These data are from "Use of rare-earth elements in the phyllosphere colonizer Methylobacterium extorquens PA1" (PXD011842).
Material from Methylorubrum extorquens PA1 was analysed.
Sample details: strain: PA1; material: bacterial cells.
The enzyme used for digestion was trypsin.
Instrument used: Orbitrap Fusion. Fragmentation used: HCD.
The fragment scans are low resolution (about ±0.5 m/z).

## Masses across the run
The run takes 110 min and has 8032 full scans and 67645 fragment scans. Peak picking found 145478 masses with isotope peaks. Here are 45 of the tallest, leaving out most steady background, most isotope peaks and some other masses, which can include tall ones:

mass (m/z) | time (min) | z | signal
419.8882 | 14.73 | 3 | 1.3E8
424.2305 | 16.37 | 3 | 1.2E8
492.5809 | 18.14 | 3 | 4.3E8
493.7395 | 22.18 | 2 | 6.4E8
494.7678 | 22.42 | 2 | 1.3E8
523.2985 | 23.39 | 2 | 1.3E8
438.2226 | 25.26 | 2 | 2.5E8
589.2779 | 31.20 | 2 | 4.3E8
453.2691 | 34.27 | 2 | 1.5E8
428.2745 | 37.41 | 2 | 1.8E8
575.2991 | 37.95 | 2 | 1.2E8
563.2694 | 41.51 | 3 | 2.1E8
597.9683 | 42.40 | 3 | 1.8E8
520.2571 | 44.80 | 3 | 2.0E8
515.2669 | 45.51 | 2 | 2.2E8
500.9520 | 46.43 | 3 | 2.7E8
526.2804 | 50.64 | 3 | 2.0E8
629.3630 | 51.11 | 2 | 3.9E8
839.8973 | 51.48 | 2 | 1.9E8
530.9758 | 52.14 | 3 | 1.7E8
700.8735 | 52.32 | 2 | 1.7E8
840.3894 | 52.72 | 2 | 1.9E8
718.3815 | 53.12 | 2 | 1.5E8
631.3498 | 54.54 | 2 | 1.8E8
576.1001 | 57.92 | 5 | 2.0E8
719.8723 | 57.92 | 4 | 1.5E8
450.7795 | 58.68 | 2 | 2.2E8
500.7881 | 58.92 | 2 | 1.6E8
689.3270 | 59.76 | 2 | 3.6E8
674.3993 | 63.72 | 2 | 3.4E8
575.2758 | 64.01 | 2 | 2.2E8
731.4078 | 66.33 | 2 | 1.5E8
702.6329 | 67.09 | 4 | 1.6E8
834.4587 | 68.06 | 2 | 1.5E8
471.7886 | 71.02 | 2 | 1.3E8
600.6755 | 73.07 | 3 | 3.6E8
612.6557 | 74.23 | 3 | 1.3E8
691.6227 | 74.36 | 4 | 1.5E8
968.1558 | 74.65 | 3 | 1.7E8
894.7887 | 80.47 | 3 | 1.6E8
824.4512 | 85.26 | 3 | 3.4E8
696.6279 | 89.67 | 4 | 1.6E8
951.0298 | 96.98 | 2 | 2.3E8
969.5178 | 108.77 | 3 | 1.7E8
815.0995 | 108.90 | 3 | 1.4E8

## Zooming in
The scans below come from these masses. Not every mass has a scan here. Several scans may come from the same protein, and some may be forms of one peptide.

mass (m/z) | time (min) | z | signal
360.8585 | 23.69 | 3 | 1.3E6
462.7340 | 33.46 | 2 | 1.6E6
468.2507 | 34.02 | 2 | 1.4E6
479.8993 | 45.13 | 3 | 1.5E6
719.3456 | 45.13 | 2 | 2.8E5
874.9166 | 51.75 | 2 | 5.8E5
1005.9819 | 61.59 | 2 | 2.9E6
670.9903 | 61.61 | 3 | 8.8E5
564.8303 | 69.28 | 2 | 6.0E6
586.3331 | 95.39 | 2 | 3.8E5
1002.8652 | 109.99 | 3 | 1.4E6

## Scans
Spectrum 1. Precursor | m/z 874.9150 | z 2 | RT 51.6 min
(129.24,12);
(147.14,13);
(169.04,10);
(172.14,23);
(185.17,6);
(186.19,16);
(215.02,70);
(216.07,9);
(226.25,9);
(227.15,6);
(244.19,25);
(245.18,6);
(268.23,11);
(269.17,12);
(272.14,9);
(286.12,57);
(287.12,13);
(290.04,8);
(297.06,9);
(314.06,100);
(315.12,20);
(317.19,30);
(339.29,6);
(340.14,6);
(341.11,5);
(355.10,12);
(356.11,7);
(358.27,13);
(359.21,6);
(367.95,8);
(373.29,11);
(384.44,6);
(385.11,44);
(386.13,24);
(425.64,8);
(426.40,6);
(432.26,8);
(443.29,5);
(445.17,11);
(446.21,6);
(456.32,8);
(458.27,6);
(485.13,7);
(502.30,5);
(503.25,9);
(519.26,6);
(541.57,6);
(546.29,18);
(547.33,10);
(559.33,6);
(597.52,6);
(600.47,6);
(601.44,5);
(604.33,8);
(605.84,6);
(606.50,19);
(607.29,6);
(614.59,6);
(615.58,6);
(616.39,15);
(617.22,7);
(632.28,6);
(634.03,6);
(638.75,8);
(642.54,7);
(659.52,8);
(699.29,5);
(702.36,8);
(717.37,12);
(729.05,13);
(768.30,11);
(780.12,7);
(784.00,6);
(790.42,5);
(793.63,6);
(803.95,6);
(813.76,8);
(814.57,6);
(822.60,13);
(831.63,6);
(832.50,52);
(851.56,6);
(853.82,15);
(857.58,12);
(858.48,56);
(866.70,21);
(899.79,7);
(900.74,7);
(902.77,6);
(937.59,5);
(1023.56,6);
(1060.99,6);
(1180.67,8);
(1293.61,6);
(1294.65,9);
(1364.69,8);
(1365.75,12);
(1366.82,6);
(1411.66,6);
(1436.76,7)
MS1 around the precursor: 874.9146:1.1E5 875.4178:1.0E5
Likeliest peptide: [Carbamyl]-GNVAANDQNYLTSNPK
Estimated confidence: fairly high, 90%
Identified fragments:
314.06 b(3)
215.02 b(2)
286.12 a(3)
385.11 b(4)
244.19 y(2)
546.29 y(5)
822.60 y(7)
358.27 y(3)
147.14 y(1)
129.24 y(1)-H2O
445.17 y(4)
226.25 y(2)-H2O
297.06 b(3)-NH3
1364.69 y(12)
659.52 y(6)
456.32 b(5)
1293.61 y(11)
340.14 y(3)-H2O

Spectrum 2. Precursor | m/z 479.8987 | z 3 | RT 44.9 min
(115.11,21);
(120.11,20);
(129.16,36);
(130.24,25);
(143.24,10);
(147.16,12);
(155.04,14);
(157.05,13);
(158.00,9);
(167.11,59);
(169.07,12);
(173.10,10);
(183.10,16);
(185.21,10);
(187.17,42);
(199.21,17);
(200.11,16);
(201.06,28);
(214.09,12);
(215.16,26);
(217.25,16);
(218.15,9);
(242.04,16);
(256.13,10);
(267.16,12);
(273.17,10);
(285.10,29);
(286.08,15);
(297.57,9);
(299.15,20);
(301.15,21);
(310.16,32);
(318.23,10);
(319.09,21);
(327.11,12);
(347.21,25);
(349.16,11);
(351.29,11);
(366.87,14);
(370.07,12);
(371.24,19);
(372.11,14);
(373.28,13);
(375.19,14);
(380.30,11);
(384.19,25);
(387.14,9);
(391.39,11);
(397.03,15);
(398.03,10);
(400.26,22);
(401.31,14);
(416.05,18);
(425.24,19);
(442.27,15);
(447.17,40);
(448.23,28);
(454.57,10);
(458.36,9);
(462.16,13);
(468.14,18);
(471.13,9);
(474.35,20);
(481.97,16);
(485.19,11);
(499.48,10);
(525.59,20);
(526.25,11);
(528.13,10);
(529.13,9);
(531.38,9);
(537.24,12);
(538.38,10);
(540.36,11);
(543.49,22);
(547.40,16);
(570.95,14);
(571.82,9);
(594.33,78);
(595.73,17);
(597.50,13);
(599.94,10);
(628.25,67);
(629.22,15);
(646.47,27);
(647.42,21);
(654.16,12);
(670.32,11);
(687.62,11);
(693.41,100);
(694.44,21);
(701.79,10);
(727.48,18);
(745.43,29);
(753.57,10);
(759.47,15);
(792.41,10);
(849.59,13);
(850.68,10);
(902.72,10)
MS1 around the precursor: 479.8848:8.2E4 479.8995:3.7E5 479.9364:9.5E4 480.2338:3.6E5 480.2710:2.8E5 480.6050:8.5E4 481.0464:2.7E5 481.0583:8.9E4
Likeliest peptide: QMEAEGVVFHYK
Estimated confidence: high, 99%
Identified fragments:
693.41 y(5)
594.33 y(4)
628.25 b(6)-H2O
447.17 y(3)
129.16 y(1)-H2O
310.16 y(2)
745.43 b(7)
694.44 y(5) isotope
120.11 F immonium
525.59 y(9)++
425.24 y(7)++
629.22 b(6)-H2O isotope
397.03 y(6)++
849.59 y(7)
147.16 y(1)
792.41 y(6)

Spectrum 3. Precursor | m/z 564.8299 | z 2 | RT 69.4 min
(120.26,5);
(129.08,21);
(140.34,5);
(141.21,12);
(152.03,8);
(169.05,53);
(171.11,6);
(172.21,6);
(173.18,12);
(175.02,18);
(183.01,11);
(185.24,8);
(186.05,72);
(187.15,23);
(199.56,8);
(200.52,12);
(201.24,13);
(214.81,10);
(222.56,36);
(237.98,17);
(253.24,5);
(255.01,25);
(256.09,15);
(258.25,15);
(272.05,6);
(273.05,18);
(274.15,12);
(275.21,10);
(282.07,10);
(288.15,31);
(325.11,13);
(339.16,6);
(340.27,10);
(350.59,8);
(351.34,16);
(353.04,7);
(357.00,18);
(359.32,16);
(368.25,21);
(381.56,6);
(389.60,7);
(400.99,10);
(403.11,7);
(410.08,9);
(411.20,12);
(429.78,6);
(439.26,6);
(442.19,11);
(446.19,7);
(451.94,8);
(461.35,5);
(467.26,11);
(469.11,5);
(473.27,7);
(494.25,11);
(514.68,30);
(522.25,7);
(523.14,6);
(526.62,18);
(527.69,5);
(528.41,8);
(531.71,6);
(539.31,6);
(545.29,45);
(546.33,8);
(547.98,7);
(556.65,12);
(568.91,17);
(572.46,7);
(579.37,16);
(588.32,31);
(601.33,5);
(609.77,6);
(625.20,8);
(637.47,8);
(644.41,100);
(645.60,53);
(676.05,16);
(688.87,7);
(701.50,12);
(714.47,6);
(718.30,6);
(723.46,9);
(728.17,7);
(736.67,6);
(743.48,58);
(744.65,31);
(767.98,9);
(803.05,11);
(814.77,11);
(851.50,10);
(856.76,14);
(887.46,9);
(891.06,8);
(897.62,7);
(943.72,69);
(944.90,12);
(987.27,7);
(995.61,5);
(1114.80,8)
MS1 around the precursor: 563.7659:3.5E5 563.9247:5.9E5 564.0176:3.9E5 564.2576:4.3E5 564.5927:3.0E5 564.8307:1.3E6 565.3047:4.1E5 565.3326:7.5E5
Likeliest peptide: GQSLVVWAIR
Estimated confidence: high, 99%
Identified fragments:
644.41 y(5)
186.05 b(2)
943.72 y(8)
743.48 y(6)
645.60 y(5) isotope
169.05 b(2)-NH3
545.29 y(4)
288.15 y(2)
744.65 y(6) isotope
255.01 b(3)-H2O
368.25 b(4)-H2O
175.02 y(1)
273.05 b(3)
359.32 y(3)
944.90 y(8) isotope
467.26 b(5)-H2O
546.33 y(4) isotope

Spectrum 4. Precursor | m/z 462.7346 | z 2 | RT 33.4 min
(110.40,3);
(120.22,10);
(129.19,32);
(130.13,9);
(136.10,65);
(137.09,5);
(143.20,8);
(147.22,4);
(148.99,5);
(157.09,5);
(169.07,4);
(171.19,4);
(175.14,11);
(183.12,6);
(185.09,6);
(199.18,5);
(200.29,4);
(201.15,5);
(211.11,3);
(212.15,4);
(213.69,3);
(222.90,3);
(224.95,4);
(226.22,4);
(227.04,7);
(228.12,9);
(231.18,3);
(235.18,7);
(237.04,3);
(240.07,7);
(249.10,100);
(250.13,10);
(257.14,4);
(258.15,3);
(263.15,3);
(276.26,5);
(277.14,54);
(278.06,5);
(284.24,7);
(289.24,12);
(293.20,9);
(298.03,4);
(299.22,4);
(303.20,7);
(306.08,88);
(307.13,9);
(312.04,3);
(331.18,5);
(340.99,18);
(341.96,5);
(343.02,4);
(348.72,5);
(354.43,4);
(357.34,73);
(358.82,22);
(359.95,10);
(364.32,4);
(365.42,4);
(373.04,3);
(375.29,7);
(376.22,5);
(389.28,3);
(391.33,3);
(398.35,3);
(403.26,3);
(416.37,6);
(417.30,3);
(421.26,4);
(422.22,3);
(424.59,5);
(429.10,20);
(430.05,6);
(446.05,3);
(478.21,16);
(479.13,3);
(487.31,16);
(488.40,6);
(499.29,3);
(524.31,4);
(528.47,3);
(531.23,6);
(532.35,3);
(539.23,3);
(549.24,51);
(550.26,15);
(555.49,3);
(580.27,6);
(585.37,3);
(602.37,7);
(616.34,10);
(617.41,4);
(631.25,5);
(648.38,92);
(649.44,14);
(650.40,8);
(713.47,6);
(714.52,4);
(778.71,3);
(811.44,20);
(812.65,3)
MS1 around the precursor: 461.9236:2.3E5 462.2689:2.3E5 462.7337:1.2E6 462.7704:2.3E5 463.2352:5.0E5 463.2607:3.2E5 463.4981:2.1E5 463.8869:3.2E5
Likeliest peptide: IYVAGDMR
Estimated confidence: high, 99%
Identified fragments:
249.10 a(2)
648.38 y(6)
306.08 y(2)
136.10 Y immonium
277.14 b(2)
549.24 y(5)
811.44 y(7)
478.21 y(4)
550.26 y(5) isotope
649.44 y(6) isotope
175.14 y(1)
531.23 y(5)-H2O
157.09 y(1)-H2O
631.25 y(6)-NH3
421.26 y(3)
532.35 y(5)-H2O isotope
479.13 y(4) isotope

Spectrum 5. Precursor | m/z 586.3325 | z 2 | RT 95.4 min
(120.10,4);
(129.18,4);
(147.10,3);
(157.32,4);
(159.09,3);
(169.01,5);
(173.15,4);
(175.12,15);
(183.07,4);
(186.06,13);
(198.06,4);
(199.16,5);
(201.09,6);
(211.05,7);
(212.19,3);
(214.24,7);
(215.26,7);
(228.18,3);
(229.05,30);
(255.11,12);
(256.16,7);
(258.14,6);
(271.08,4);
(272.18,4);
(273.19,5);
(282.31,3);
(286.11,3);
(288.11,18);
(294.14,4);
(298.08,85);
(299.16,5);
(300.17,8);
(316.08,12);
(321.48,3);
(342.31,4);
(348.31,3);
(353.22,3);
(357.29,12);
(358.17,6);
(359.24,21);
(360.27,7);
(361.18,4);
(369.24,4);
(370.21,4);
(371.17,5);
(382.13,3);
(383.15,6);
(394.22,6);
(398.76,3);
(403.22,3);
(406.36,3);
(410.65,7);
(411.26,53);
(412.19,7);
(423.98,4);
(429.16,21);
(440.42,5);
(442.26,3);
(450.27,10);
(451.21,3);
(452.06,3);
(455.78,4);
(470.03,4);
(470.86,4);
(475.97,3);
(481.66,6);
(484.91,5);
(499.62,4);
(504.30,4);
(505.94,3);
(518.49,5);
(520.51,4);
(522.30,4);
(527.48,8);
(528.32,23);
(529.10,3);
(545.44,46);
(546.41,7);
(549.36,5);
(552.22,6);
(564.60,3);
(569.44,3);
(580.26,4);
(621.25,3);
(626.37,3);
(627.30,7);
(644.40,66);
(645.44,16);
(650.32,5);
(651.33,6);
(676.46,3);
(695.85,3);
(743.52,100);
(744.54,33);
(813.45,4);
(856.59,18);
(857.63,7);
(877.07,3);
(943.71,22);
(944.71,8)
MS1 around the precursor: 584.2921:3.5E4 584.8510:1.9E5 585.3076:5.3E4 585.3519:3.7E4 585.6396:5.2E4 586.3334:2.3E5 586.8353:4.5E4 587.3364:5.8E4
Against scan 3, the neutral mass is about 43.01 Da heavier. The peaks in common include that scan's y(1), y(3), y(4), y(5), y(6) and y(8). Moved by the same mass: that scan's b(2) to 229.05, b(3) to 316.08.
Likeliest peptide: [Carbamyl]-GQSLVVWAIR
Estimated confidence: fairly high, 90%
Identified fragments:
743.52 y(6)
298.08 b(3)-H2O
644.40 y(5)
411.26 b(4)-H2O
545.44 y(4)
744.54 y(6) isotope
229.05 b(2)
528.32 b(5)
943.71 y(8)
359.24 y(3)
429.16 b(4)
288.11 a(3) or y(2)
856.59 y(7)
645.44 y(5) isotope
175.12 y(1)
316.08 b(3)
944.71 y(8) isotope
546.41 y(4) isotope
857.63 y(7) isotope
211.05 b(2)-H2O
360.27 y(3) isotope
201.09 a(2)
813.45 b(7)
159.09 W immonium

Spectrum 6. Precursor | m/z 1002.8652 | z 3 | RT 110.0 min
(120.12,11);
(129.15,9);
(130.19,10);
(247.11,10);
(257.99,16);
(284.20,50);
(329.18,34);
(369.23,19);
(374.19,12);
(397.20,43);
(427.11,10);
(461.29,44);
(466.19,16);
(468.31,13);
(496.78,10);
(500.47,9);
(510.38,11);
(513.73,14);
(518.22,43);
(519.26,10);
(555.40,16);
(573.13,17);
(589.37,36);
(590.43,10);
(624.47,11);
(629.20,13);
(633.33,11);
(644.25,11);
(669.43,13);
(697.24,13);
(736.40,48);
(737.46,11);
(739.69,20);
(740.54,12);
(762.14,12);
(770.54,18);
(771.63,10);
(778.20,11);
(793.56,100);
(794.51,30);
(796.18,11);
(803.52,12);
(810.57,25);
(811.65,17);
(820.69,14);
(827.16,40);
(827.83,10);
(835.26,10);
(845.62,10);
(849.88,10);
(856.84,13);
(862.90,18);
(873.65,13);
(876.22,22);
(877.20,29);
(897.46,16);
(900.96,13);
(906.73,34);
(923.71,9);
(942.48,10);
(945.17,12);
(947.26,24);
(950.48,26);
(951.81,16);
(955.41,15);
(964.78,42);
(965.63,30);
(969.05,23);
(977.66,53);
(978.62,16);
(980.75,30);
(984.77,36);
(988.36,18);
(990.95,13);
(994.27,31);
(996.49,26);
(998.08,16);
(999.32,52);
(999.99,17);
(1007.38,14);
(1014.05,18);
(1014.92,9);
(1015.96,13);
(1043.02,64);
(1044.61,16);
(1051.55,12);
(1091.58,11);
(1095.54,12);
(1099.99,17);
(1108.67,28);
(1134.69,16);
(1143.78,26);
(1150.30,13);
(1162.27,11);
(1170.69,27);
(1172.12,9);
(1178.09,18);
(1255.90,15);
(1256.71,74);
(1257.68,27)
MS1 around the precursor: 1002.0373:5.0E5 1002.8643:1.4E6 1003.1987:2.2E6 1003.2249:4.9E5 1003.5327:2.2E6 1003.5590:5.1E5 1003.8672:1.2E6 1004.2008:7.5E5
Likeliest peptide: RQPIEGSEFVLPADLVFMAIGFAGSVQK
Estimated confidence: high, 99%
Identified fragments:
793.56 y(8)
1256.71 b(11) or y(24)++
977.66 y(10)
736.40 y(7)
461.29 y(4)
397.20 y(8)++
518.22 y(5)
827.16 b(15)++
589.37 y(6)
906.73 y(9)
794.51 y(8) isotope
1108.67 y(11)
1143.78 b(10)
876.22 y(17)++
770.54 b(14)++
1044.61 b(9)
978.62 y(10) isotope
897.46 b(8)
374.19 y(3)
1091.58 y(11)-NH3
120.12 F immonium
737.46 y(7) isotope
624.47 b(5)
590.43 y(6) isotope
519.26 y(5) isotope
129.15 a(1) or y(1)-H2O

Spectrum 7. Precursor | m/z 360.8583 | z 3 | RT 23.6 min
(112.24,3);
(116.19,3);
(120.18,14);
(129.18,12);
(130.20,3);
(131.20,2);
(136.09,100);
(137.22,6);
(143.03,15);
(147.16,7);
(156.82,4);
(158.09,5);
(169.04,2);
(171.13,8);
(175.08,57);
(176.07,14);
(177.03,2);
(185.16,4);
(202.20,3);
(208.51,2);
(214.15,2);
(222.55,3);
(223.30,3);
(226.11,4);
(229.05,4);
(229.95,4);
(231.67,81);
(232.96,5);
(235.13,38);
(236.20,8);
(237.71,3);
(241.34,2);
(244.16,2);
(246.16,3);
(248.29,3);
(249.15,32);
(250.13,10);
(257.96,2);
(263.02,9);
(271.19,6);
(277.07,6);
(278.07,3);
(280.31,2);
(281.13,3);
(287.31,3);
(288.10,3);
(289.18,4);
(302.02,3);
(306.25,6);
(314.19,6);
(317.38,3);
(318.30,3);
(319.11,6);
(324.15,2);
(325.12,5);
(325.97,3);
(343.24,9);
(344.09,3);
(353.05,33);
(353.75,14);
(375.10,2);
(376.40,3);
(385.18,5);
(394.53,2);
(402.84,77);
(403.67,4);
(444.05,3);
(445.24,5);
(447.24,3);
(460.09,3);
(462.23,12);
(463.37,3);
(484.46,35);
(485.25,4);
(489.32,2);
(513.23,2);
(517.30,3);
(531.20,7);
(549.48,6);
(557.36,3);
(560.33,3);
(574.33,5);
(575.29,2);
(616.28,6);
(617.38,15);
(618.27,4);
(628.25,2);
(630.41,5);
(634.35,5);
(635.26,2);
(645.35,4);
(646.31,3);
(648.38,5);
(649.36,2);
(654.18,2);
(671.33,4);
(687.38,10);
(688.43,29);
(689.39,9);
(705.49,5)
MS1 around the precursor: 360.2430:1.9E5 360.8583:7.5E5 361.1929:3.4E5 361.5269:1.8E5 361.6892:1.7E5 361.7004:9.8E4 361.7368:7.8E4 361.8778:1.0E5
Against scan 4, this peptide measures about 156.10 Da heavier. The peaks in common include that scan's b(2) and y(1). Shifted by that mass: scan 4's y(2) to 462.23 (y(3) here), y(4) to 634.35 (y(5) here).
Likeliest peptide: IYVAGDMRR
Estimated confidence: high, 99%
Identified fragments:
136.09 Y immonium
231.67 y(3)++
402.84 y(7)++
175.08 y(1)
484.46 y(8)++
353.05 y(6)++
249.15 a(2)
617.38 y(5)-NH3
462.23 y(3)
687.38 y(6)-H2O
277.07 b(2)
634.35 y(5)
618.27 y(5)-NH3 isotope
463.37 y(3) isotope
447.24 b(4)
635.26 y(5) isotope

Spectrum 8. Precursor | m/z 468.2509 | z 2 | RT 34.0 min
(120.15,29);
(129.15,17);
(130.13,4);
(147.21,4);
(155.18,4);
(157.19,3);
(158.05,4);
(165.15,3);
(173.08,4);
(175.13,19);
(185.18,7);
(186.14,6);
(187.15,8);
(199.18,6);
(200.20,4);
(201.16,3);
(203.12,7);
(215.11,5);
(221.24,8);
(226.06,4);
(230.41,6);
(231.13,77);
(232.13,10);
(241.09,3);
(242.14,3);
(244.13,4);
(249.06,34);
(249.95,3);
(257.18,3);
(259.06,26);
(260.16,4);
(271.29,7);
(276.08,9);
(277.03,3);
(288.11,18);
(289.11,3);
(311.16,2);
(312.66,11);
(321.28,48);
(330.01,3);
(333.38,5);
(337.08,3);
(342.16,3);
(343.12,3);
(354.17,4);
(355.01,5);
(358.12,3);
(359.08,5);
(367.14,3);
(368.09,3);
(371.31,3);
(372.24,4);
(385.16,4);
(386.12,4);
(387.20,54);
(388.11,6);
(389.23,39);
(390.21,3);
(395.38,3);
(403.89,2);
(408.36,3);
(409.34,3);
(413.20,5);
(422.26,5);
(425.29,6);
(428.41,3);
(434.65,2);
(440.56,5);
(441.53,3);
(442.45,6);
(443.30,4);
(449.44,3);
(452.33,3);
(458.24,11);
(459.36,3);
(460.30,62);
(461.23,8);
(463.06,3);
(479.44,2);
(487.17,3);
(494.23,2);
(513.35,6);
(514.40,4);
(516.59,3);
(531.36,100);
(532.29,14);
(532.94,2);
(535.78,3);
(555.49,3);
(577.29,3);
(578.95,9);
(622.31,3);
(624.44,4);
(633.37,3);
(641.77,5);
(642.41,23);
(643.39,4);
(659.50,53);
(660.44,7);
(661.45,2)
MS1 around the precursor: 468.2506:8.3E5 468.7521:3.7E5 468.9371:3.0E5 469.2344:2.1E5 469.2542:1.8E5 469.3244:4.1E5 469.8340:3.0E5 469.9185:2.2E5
Likeliest peptide: EFQAATLR
Estimated confidence: high, 99%
Identified fragments:
531.36 y(5)
231.13 y(4)++
460.30 y(4)
387.20 b(3)-H2O
659.50 y(6)
389.23 y(3)
249.06 a(2)
120.15 F immonium
259.06 b(2)-H2O
642.41 y(6)-NH3
175.13 y(1)
288.11 y(2)
532.29 y(5) isotope
458.24 b(4)-H2O
461.23 y(4) isotope
660.44 y(6) isotope
513.35 y(5)-H2O
643.39 y(6)-NH3 isotope
390.21 y(3) isotope
459.36 b(4)-H2O isotope

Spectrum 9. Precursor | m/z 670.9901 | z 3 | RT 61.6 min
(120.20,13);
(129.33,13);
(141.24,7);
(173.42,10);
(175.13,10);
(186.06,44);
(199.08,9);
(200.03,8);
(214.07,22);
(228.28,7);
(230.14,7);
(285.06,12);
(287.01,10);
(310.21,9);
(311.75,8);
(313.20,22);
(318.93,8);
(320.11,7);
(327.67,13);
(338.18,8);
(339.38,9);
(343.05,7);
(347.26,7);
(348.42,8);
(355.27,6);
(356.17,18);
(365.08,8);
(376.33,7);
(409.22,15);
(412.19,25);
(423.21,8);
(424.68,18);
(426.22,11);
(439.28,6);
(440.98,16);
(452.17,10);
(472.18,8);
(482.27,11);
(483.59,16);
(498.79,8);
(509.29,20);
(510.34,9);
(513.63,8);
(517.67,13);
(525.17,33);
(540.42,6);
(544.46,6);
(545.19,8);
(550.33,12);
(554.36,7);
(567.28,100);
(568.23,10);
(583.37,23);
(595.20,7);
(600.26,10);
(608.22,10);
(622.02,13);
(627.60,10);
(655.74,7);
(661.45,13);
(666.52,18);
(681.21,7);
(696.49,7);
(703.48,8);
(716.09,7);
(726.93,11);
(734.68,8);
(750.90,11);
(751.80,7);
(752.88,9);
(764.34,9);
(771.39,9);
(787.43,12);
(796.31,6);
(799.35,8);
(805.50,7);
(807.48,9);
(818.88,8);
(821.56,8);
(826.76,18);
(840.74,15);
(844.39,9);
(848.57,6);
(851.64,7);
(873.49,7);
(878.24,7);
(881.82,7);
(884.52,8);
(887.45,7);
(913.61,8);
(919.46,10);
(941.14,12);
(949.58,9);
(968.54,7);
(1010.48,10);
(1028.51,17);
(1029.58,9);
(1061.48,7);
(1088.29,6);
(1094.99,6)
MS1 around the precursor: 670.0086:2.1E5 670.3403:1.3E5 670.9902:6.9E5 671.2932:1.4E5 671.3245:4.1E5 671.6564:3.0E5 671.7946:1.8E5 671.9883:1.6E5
Likeliest peptide: NVVVIGGGDTASDC[Carbamidomethyl]VGTSFR
Estimated confidence: high, 99%
Identified fragments:
567.28 y(5)
186.06 a(2)
525.17 b(5)
412.19 b(4)
313.20 b(3)
214.07 b(2)
666.52 y(6)
1028.51 y(9)
409.22 y(3)
120.20 F immonium
550.33 y(10)++ or y(5)-NH3
1010.48 y(9)-H2O
568.23 y(5) isotope
175.13 y(1)
1029.58 y(9) isotope
696.49 b(8)

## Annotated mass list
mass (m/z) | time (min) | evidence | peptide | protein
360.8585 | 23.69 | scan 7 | IYVAGDMRR | Glutamate synthase subunit beta (A0AAX3WBY2)
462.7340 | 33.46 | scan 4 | IYVAGDMR | Glutamate synthase subunit beta (A0AAX3WBY2)
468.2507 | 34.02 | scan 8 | EFQAATLR | Glutamate synthase subunit beta (A0AAX3WBY2)
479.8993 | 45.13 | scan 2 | QMEAEGVVFHYK | Glutamate synthase subunit beta (A0AAX3WBY2)
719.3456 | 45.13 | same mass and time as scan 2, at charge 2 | QMEAEGVVFHYK | Glutamate synthase subunit beta (A0AAX3WBY2)
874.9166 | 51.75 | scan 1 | [Carbamyl]-GNVAANDQNYLTSNPK | Glutamate synthase subunit beta (A0AAX3WBY2)
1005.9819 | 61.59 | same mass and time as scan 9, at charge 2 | NVVVIGGGDTASDC[Carbamidomethyl]VGTSFR | Glutamate synthase subunit beta (A0AAX3WBY2)
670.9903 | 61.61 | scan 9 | NVVVIGGGDTASDC[Carbamidomethyl]VGTSFR | Glutamate synthase subunit beta (A0AAX3WBY2)
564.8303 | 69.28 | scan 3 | GQSLVVWAIR | Glutamate synthase subunit beta (A0AAX3WBY2)
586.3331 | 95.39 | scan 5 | [Carbamyl]-GQSLVVWAIR | Glutamate synthase subunit beta (A0AAX3WBY2)
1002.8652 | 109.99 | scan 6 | RQPIEGSEFVLPADLVFMAIGFAGSVQK | Glutamate synthase subunit beta (A0AAX3WBY2)

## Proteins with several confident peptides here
- Scans 1, 2, 3, 4, 5, 6, 7, 8 and 9: 8 peptides of Glutamate synthase subunit beta (KEC54_18005, A0AAX3WBY2, Methylorubrum extorquens). These scans cover residues 204-215, 289-308, 353-360, 381-408 and 422-456 of its 477 residues.